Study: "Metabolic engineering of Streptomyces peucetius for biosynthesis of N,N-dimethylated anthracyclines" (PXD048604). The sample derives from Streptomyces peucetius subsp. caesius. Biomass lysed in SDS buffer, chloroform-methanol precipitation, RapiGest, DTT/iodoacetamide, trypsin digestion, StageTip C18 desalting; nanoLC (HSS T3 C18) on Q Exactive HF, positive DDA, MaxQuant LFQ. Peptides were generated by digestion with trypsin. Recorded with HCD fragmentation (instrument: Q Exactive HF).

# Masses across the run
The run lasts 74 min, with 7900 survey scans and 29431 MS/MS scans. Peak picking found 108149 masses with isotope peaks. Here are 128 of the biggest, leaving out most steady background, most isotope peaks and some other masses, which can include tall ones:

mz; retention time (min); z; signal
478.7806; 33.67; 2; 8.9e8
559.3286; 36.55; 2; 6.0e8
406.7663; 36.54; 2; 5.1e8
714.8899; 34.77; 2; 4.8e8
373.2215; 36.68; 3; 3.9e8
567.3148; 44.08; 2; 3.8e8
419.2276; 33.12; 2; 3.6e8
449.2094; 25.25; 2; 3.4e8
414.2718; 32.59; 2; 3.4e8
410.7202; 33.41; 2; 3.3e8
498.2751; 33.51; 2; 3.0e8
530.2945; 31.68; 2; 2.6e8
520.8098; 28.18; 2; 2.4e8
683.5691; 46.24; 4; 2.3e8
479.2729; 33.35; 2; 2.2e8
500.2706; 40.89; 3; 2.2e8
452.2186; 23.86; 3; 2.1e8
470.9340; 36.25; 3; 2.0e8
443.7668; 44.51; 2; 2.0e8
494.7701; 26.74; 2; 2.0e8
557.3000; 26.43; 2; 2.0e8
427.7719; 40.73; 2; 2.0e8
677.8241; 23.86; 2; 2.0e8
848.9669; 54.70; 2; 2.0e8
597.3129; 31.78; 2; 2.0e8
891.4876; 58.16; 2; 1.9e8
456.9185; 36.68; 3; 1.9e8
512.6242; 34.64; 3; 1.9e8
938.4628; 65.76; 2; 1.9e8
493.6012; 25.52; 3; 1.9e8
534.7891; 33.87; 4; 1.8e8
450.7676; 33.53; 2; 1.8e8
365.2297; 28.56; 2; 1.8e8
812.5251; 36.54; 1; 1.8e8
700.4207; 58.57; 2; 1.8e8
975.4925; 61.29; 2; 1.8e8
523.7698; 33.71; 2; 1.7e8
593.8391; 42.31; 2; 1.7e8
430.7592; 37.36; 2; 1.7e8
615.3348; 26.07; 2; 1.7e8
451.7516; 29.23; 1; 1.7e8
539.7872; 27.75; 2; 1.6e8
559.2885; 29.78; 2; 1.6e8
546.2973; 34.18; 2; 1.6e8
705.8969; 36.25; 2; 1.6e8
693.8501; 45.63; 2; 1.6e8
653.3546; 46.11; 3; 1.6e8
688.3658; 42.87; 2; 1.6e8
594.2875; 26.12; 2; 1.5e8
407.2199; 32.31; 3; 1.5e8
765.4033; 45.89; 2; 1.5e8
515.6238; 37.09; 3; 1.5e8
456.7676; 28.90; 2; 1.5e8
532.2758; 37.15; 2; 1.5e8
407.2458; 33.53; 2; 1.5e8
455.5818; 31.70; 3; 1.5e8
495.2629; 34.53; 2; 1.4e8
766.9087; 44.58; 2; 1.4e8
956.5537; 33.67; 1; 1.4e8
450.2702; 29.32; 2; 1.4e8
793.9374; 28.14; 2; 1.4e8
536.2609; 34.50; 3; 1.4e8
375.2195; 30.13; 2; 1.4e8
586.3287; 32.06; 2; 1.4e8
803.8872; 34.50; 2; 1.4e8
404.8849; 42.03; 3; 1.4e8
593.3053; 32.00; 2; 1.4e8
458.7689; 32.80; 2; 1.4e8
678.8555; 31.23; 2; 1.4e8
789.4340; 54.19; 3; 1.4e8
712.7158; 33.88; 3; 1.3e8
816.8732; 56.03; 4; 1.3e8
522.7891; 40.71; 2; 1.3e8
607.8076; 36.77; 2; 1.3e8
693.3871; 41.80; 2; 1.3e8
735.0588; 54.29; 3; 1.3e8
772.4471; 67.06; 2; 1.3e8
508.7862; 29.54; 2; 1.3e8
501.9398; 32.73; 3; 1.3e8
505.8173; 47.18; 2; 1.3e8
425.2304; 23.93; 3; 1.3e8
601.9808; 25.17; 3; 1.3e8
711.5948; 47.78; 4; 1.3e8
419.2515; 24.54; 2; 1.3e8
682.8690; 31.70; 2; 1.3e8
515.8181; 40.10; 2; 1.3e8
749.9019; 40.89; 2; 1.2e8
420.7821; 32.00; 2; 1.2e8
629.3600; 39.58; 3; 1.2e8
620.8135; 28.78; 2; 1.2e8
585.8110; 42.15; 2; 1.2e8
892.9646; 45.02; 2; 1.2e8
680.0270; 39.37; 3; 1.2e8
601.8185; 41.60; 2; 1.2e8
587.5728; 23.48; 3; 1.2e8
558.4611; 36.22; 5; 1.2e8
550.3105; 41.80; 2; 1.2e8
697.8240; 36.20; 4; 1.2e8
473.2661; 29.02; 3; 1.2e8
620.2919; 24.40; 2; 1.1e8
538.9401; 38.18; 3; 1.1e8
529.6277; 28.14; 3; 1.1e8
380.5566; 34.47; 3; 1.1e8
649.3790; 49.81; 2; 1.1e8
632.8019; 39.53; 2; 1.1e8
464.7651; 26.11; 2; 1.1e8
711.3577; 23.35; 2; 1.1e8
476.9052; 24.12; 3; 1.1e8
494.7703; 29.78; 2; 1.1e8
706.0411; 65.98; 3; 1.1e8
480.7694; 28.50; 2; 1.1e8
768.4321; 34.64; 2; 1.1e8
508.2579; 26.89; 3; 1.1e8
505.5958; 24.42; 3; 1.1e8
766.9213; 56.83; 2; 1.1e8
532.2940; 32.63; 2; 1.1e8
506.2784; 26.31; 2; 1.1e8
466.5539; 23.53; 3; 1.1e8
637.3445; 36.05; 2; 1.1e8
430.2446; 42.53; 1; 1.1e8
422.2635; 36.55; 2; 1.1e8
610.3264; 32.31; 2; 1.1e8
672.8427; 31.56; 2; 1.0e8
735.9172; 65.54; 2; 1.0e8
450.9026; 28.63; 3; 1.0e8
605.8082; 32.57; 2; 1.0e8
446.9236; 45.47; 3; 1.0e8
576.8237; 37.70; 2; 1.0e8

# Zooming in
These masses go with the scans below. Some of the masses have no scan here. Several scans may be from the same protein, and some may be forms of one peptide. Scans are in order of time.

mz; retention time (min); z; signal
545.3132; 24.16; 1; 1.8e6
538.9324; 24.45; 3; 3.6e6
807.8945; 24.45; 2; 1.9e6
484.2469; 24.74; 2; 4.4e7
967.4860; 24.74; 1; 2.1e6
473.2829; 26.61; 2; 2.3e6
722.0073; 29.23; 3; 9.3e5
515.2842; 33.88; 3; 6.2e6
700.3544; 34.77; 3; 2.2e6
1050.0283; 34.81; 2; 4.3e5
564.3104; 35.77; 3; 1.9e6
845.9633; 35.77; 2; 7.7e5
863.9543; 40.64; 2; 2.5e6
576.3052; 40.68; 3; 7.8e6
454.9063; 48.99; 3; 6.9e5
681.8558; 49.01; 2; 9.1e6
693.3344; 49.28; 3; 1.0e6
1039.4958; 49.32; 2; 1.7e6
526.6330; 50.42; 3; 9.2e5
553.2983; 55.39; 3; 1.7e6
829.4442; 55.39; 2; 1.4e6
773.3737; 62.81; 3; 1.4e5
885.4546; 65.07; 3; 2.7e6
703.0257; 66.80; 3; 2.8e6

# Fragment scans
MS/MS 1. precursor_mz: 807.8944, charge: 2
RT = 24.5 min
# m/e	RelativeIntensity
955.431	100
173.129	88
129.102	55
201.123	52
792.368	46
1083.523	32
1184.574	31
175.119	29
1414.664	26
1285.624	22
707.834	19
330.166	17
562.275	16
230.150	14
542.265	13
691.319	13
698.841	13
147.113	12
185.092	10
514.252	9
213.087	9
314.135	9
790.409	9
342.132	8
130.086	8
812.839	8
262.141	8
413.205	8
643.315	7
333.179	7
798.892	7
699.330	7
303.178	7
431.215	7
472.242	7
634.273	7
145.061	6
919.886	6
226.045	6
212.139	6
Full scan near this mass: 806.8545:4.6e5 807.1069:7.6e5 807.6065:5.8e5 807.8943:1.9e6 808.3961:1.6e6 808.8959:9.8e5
Ions assigned: 175.12 y(1) +R, 303.18 y(2) +Q, 562.28 y(4) +C[Carbamidomethyl]V, 691.32 y(5) +E, 792.37 y(6) +T, 955.43 y(7) +Y, 1083.52 y(8) +K, 542.27 y(8)++, 1184.57 y(9) +T, 1285.62 y(10) +T, 643.32 y(10)++, 1414.66 y(11) +E, 707.83 y(11)++, 201.12 b(2) +TV, 330.17 b(3) +E, 431.22 b(4) +T, 413.21 b(4)-H2O, 514.25 b(5)-H2O, 173.13 a(2), 798.89 prec-H2O++, 212.14 internal-TK-H2O, 230.15 internal-TK
Rank 1: TVETTKYTEC[Carbamidomethyl]VQR, near certain, 99%

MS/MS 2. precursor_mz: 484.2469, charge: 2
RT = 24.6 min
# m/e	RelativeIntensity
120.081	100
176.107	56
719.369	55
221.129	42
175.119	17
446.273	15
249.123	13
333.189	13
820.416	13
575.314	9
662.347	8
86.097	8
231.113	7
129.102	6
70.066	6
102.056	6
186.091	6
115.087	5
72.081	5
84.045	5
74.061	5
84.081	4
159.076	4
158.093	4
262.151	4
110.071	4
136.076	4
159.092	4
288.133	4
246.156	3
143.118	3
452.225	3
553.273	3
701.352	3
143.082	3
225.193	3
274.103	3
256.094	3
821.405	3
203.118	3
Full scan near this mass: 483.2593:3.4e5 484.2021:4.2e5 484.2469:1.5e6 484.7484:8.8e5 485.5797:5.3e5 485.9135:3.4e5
Ions assigned: 175.12 y(1) +R, 262.15 y(2) +S, 333.19 y(3) +A, 446.27 y(4) +I, 575.31 y(5) +E, 662.35 y(6) +S, 719.37 y(7) +G, 820.42 y(8) +T, 249.12 b(2) +FT, 158.09 y(1)-NH3, 701.35 y(7)-H2O, 231.11 b(2)-H2O, 288.13 b(3)-H2O, 221.13 a(2), 159.08 internal-TG, 256.09 internal-GSE-H2O, 274.10 internal-GSE, 74.06 Imm-T, 84.05 Imm-E-H2O, 86.10 Imm-L/I, 102.06 Imm-E, 120.08 Imm-F
Rank 1: FTGSEIASR, near certain, 99%

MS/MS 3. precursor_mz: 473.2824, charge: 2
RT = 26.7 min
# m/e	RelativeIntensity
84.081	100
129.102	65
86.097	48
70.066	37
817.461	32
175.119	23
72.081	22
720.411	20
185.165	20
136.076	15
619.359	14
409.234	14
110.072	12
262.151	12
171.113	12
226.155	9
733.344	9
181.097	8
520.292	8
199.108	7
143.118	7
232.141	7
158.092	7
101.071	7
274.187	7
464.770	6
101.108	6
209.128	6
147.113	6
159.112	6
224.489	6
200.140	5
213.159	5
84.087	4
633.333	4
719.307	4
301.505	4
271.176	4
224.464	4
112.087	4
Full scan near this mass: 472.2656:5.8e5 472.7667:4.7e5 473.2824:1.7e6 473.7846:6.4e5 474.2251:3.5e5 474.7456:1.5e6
Ions assigned: 175.12 y(1) +R, 520.29 y(4) +TML, 619.36 y(5) +V, 720.41 y(6) +T, 817.46 y(7) +P, 409.23 y(7)++, 226.16 b(2) +KP, 158.09 y(1)-NH3, 271.18 y(2)-NH3, 209.13 b(2)-NH3, 101.11 a(1), 464.77 prec-NH3++, 171.11 internal-PT-CO, 181.10 internal-PT-H2O, 199.11 internal-PT, 70.07 Imm-P, 72.08 Imm-V, 84.08 Imm-K-NH3, 86.10 Imm-L/I, 112.09 Imm-R-NH3
Rank 1: KPTVTMLR, near certain, 99%

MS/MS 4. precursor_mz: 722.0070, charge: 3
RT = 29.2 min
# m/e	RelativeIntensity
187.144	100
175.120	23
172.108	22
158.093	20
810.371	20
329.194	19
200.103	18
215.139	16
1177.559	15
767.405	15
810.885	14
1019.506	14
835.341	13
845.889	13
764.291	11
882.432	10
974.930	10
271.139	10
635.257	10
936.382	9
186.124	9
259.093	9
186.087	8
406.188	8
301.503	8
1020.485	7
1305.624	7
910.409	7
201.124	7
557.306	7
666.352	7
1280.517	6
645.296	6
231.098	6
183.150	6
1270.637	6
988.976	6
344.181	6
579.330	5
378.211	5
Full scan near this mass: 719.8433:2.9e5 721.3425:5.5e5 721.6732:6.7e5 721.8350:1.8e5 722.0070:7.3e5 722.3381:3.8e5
Ions assigned: 175.12 y(1) +R, 579.33 y(5), 666.35 y(6) +S, 767.41 y(7) +T, 882.43 y(8) +D, 1019.51 y(9) +H, 1177.56 y(11) +GT, 1305.62 y(12) +Q, 810.37 y(16)++, 845.89 y(17)++ +A, 910.41 y(18)++ +E, 974.93 y(19)++ +E, 215.14 b(2) +TI, 344.18 b(3) +E, 158.09 y(1)-NH3, 187.14 a(2), 186.09 internal-QG, 231.10 internal-EE-CO, 259.09 internal-EE
Rank 1: TIEEAGGAEQGTHDTSGYLAR picked at isotope +1, near certain, 99%

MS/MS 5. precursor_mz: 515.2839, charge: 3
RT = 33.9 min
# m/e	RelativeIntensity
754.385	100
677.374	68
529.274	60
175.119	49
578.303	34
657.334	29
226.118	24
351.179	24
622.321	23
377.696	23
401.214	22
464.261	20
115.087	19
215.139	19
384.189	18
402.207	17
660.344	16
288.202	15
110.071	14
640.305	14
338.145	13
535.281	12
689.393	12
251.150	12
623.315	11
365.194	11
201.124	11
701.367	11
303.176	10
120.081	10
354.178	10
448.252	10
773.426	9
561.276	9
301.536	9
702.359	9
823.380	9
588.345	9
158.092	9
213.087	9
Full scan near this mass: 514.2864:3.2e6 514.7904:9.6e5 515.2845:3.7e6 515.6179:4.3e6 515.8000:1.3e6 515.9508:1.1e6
Ions assigned: 175.12 y(1) +R, 401.21 y(3) +PE, 529.27 y(5) +GA, 657.33 y(6) +Q, 754.39 y(7) +P, 377.70 y(7)++, 351.18 b(3) +VNH, 464.26 b(4) +L, 578.30 b(5) +N, 677.37 b(6) +V, 158.09 y(1)-NH3, 384.19 y(3)-NH3, 640.31 y(6)-NH3, 561.28 b(5)-NH3, 660.34 b(6)-NH3, 773.43 b(7)-NH3, 226.12 internal-PQ, 251.15 internal-HL, 354.18 internal-PQGA, 365.19 internal-NHL, 110.07 Imm-H
Rank 1: VNHLNVLPQGAPER, near certain, 99%

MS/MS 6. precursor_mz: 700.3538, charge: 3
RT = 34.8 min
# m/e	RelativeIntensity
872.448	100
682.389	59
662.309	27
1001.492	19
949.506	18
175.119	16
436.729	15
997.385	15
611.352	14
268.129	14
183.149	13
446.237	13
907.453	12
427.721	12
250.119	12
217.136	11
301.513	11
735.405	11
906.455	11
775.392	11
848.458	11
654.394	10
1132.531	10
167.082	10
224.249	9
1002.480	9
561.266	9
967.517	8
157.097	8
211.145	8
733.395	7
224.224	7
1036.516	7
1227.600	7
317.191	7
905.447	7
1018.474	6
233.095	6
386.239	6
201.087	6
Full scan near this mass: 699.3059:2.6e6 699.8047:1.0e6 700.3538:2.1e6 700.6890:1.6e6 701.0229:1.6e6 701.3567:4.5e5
Ions assigned: 175.12 y(1) +R, 317.19 y(3) +AA, 446.24 y(4) +E, 561.27 y(5) +D, 662.31 y(6) +T, 775.39 y(7) +L, 872.45 y(8) +P, 436.73 y(8)++, 1001.49 y(9) +E, 1132.53 y(10) +M, 967.52 b(11), 1227.60 b(13) +ME, 427.72 y(8)-H2O++, 848.46 b(10)-H2O, 949.51 b(11)-H2O, 183.15 internal-PL-CO, 201.09 internal-EA, 211.15 internal-PL, 233.10 internal-TM
Rank 1: KATAPAGAPTTMEPLTDEAAR, very likely, 90%

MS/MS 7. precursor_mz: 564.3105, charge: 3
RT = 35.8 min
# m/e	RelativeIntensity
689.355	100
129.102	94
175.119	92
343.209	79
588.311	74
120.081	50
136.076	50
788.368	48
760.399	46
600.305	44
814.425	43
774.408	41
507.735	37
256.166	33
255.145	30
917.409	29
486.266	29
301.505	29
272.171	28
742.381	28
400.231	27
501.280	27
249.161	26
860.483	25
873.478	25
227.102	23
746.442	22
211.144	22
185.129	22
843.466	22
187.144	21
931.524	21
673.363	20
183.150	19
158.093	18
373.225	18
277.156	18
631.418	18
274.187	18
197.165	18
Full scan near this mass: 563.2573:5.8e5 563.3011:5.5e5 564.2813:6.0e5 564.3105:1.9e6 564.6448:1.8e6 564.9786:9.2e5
Ions assigned: 175.12 y(1) +R, 272.17 y(2) +P, 373.23 y(3) +T, 501.28 y(4) +Q, 588.31 y(5) +S, 689.36 y(6) +T, 760.40 y(7) +A, 631.42 b(5), 746.44 b(6) +D, 860.48 b(7) +N, 931.52 b(8) +A, 158.09 y(1)-NH3, 255.15 y(2)-NH3, 742.38 y(7)-H2O, 843.47 b(7)-NH3, 249.16 internal-IY-CO, 277.16 internal-IY, 136.08 Imm-Y
Rank 1: KLIYLDNAATSQTPR, near certain, 99%
Probably co-isolated: GVVVTGDLAAAR, charge 2, m/z 564.82; its peaks: 256.17 b(3), 673.36 y(7), 774.41 y(8), 873.48 y(9)

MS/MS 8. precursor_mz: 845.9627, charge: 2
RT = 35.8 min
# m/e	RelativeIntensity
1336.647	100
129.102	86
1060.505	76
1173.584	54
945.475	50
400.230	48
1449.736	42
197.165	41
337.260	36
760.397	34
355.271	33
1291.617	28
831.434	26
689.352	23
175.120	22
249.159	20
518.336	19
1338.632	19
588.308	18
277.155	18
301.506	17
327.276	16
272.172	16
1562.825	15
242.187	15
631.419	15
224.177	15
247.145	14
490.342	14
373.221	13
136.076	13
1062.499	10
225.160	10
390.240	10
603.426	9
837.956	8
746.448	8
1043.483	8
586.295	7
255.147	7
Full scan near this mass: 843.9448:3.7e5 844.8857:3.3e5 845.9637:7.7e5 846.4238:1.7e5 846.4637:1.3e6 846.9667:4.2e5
Same neutral mass as scan 7, in a different charge state and at about the same time. Recurring here: that scan's b(5), b(6), y(1), y(2), y(3), y(5), y(6) and y(7).
Ions assigned: 175.12 y(1) +R, 272.17 y(2) +P, 373.22 y(3) +T, 588.31 y(5) +SQ, 689.35 y(6) +T, 760.40 y(7) +A, 831.43 y(8) +A, 945.48 y(9) +N, 1060.51 y(10) +D, 1173.58 y(11) +L, 1336.65 y(12) +Y, 1449.74 y(13) +I, 1562.83 y(14) +L, 242.19 b(2) +KL, 355.27 b(3) +I, 518.34 b(4) +Y, 631.42 b(5) +L, 746.45 b(6) +D, 255.15 y(2)-NH3, 1043.48 y(10)-NH3, 224.18 b(2)-H2O, 225.16 b(2)-NH3, 337.26 b(3)-H2O, 327.28 a(3), 490.34 a(4), 603.43 a(5), 249.16 internal-IY-CO, 277.16 internal-IY, 390.24 internal-LIY, 136.08 Imm-Y
Rank 1: KLIYLDNAATSQTPR, near certain, 99%

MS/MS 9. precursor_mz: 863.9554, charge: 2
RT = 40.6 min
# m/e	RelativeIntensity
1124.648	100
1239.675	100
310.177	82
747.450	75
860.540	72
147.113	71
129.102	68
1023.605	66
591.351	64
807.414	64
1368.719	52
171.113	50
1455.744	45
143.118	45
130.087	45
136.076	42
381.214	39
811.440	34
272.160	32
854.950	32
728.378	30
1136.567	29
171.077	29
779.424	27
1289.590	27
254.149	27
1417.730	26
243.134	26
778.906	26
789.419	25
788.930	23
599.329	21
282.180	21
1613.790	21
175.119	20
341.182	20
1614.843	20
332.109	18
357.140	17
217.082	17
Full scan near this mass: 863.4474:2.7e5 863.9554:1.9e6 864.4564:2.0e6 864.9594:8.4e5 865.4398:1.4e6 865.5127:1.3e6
Ions assigned: 147.11 y(1) +K, 310.18 y(2) +Y, 381.21 y(3) +A, 591.35 y(5) +PL, 747.45 y(6) +R, 860.54 y(7) +I, 1023.61 y(8) +Y, 1124.65 y(9) +T, 1239.68 y(10) +D, 1368.72 y(11) +E, 1455.74 y(12) +S, 728.38 y(12)++, 778.91 y(13)++ +T, 807.41 y(14)++ +G, 171.11 b(2) +IG, 272.16 b(3) +T, 1136.57 b(10), 1417.73 b(13) +PLA, 129.10 y(1)-H2O, 130.09 y(1)-NH3, 254.15 b(3)-H2O, 341.18 b(4)-H2O, 143.12 a(2), 854.95 prec-H2O++, 217.08 internal-SE, 282.18 internal-PLA, 332.11 internal-SED, 136.08 Imm-Y
Rank 1: IGTSEDTYIRPLAYK, near certain, 99%

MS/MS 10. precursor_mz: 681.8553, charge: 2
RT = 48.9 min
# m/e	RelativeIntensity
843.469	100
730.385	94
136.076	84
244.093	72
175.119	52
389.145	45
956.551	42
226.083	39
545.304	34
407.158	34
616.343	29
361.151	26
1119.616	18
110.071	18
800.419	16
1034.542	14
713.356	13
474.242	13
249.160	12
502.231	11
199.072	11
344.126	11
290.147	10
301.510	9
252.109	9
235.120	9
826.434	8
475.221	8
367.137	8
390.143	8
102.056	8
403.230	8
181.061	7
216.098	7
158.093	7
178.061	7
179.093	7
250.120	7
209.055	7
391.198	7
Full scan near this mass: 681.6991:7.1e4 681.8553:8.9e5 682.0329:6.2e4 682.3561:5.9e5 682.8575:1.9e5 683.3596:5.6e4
Ions assigned: 175.12 y(1) +R, 290.15 y(2) +D, 403.23 y(3) +L, 545.30 y(5) +AA, 616.34 y(6) +A, 730.39 y(7) +N, 843.47 y(8) +L, 956.55 y(9) +L, 1119.62 y(10) +Y, 244.09 b(2) +EN, 407.16 b(3) +Y, 158.09 y(1)-NH3, 713.36 y(7)-NH3, 226.08 b(2)-H2O, 389.15 b(3)-H2O, 502.23 b(4)-H2O, 102.06 a(1), 216.10 a(2), 391.20 internal-NYL, 136.08 Imm-Y
Rank 1: ENYLLNAAALDR, near certain, 99%

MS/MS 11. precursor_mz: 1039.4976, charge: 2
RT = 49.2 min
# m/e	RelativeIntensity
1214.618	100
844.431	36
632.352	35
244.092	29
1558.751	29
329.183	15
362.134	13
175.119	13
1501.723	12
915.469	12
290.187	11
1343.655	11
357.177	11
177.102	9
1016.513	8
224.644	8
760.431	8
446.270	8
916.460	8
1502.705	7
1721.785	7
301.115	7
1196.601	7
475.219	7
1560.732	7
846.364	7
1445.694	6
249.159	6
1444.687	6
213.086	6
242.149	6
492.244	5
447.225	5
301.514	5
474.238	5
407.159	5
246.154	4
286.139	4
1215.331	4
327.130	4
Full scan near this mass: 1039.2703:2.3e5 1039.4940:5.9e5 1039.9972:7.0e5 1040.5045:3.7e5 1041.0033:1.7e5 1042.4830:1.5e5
Ions assigned: 175.12 y(1) +R, 246.15 y(2) +A, 446.27 y(4) +SL, 632.35 y(5) +W, 844.43 y(7) +PD, 915.47 y(8) +A, 1016.51 y(9) +T, 1214.62 y(11) +PT, 1343.66 y(12) +E, 1444.69 y(13) +T, 1501.72 y(14) +G, 1558.75 y(15) +G, 1721.79 y(16) +Y, 244.09 b(3) +AGD, 357.18 b(4) +L, 1196.60 y(11)-H2O, 846.36 b(9)-H2O, 329.18 a(4), 213.09 internal-PD, 286.14 internal-GDL, 1445.69 y(13) iso1
Rank 1: AGDLYGGTEPTTAPDWSLAR, near certain, 99%

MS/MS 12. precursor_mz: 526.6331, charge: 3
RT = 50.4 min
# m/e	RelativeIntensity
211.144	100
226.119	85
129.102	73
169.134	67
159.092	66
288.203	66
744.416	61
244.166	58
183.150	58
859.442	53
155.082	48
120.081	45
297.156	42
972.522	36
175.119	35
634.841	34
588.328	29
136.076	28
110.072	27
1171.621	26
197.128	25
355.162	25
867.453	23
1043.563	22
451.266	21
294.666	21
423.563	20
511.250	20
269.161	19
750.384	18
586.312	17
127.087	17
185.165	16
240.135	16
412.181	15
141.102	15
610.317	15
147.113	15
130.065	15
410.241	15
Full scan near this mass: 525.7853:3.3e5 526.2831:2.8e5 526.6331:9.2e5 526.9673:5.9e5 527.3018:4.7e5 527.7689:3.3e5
Ions assigned: 175.12 y(1) +R, 288.20 y(2) +L, 451.27 y(3) +Y, 588.33 y(4) +H, 294.67 y(4)++, 744.42 y(6) +GV, 859.44 y(7) +D, 972.52 y(8) +L, 1043.56 y(9) +A, 1171.62 y(11) +GA, 586.31 y(11)++, 634.84 y(12)++ +P, 423.56 y(12)+++, 211.14 b(2) +LP, 183.15 a(2), 127.09 internal-PG-CO, 155.08 internal-PG, 169.13 internal-PV-CO, 197.13 internal-PV, 226.12 internal-PGA, 297.16 internal-PGAA, 410.24 internal-PGAAL, 110.07 Imm-H, 136.08 Imm-Y
Rank 1: LPVPGAALDGVHYLR, near certain, 99%

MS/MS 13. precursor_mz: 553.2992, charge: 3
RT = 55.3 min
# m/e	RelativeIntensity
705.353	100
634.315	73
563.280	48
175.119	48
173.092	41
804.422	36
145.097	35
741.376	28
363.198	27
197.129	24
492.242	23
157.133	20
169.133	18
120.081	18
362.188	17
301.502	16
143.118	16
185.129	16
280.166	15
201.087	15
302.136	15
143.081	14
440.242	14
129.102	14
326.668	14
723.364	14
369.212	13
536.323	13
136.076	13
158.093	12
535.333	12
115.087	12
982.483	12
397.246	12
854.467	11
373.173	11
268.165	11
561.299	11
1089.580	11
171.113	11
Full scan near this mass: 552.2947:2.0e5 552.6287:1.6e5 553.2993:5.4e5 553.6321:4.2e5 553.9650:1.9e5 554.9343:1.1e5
Ions assigned: 175.12 y(1) +R, 363.20 y(3) +TS, 492.24 y(4) +E, 563.28 y(5) +A, 634.32 y(6) +A, 705.35 y(7) +A, 804.42 y(8) +V, 173.09 b(2) +TA, 302.14 b(3) +E, 373.17 b(4) +A, 741.38 b(8), 854.47 b(9) +L, 158.09 y(1)-NH3, 723.36 b(8)-H2O, 145.10 a(2), 115.09 internal-AA-CO, 143.08 internal-AA, 143.12 internal-VA-CO, 157.13 internal-AL-CO, 169.13 internal-PV-CO, 171.11 internal-VA, 185.13 internal-AL, 197.13 internal-PV, 201.09 internal-AE, 268.17 internal-APV, 369.21 internal-APVT
Rank 1: TAEAPVTALVAAAETSR, near certain, 99%

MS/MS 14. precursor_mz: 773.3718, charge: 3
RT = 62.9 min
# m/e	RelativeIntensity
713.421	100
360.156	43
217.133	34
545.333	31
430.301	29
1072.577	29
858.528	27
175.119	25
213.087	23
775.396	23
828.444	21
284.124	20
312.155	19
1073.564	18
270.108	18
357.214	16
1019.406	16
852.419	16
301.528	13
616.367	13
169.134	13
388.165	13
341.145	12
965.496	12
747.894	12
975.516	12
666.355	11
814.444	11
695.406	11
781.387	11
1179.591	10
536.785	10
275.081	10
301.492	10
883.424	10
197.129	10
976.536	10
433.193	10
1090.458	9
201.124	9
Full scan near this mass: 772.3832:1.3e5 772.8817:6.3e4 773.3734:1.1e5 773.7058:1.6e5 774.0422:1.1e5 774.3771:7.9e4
Ions assigned: 430.30 y(4), 545.33 y(5) +N[Deamidated], 616.37 y(6) +A, 713.42 y(7) +P, 357.21 y(7)++, 828.44 y(8) +D, 975.52 y(9) +F, 1072.58 y(10) +P, 536.79 y(10)++, 270.11 internal-GPD, 284.12 internal-PDA, 341.15 internal-GPDA, 360.16 internal-PFD, 433.19 internal-PGMF
Rank 1: GVPGMFTESGPDAPFDPAN[Deamidated]GLLK, very likely, 90%

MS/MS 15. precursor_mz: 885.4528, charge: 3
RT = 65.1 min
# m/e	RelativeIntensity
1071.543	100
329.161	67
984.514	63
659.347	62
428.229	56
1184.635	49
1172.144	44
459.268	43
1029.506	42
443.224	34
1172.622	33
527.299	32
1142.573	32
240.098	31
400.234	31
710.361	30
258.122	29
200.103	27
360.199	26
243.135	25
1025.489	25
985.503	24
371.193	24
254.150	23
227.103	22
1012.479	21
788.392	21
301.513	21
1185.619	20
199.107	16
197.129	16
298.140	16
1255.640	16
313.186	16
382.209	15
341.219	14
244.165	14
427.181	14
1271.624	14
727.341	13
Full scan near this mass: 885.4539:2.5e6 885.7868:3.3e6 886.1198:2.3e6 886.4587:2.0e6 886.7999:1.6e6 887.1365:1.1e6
Ions assigned: 360.20 y(4), 459.27 y(5) +V, 659.35 y(7) +AE, 788.39 y(8) +E, 443.22 y(9)++ +P, 984.51 y(10) +V, 1071.54 y(11) +S, 1184.64 y(12) +L, 258.12 b(2) +WA, 329.16 b(3) +A, 428.23 b(4) +V, 527.30 b(5) +V, 1029.51 b(10), 1142.57 b(11) +L, 1271.62 b(12) +E, 710.36 b(7)-H2O, 1012.48 b(10)-NH3, 400.23 a(4), 197.13 internal-VP, 199.11 internal-PE-CO, 200.10 internal-QA, 227.10 internal-PE, 243.14 internal-EL, 298.14 internal-PEA, 313.19 internal-VVN, 341.22 internal-AAVV, 371.19 internal-LEQ, 427.18 internal-PEAE
Rank 1: WAAVVNSTAELEQALSVPEAEVGAGR, near certain, 99%

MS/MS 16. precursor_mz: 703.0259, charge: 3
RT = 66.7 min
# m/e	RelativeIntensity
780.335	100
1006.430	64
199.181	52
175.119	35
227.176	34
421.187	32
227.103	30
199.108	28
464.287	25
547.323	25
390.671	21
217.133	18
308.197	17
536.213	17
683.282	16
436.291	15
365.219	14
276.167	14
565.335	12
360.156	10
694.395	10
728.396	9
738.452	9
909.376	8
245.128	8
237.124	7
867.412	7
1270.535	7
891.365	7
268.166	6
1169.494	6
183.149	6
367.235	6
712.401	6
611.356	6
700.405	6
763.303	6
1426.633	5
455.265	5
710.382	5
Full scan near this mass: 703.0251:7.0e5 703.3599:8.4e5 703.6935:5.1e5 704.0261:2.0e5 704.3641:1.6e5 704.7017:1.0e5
Ions assigned: none made
Rank 1: no peptide assigned

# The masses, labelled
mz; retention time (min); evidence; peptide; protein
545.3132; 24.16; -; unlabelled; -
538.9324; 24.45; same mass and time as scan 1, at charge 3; TVETTKYTEC[Carbamidomethyl]VQR; -
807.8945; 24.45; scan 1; TVETTKYTEC[Carbamidomethyl]VQR; -
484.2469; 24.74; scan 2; FTGSEIASR; -
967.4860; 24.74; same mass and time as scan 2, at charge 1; FTGSEIASR; -
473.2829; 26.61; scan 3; KPTVTMLR; Iron-siderophore ABC transporter substrate-binding protein (A0ABY6I4B6)
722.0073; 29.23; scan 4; TIEEAGGAEQGTHDTSGYLAR picked at isotope +1; -
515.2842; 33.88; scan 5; VNHLNVLPQGAPER; -
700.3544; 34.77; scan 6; KATAPAGAPTTMEPLTDEAAR; -
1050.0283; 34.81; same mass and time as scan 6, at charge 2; KATAPAGAPTTMEPLTDEAAR; -
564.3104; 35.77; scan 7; KLIYLDNAATSQTPR; -
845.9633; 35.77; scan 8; KLIYLDNAATSQTPR; -
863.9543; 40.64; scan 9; IGTSEDTYIRPLAYK; -
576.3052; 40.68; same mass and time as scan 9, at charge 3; IGTSEDTYIRPLAYK; -
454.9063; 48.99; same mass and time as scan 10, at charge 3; ENYLLNAAALDR; Iron-siderophore ABC transporter substrate-binding protein (A0ABY6I4B6)
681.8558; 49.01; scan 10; ENYLLNAAALDR; Iron-siderophore ABC transporter substrate-binding protein (A0ABY6I4B6)
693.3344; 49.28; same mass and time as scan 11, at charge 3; AGDLYGGTEPTTAPDWSLAR; -
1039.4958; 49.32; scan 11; AGDLYGGTEPTTAPDWSLAR; -
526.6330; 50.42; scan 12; LPVPGAALDGVHYLR; -
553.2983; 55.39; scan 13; TAEAPVTALVAAAETSR; -
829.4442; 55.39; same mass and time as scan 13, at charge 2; TAEAPVTALVAAAETSR; -
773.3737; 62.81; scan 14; GVPGMFTESGPDAPFDPAN[Deamidated]GLLK; -
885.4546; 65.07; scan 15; WAAVVNSTAELEQALSVPEAEVGAGR; -
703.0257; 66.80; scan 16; unlabelled; -

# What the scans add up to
- Scans 3 and 10: 2 peptides of Iron-siderophore ABC transporter substrate-binding protein (OGH68_10130, A0ABY6I4B6). These scans cover residues 186-197 and 223-230 of its 345 residues.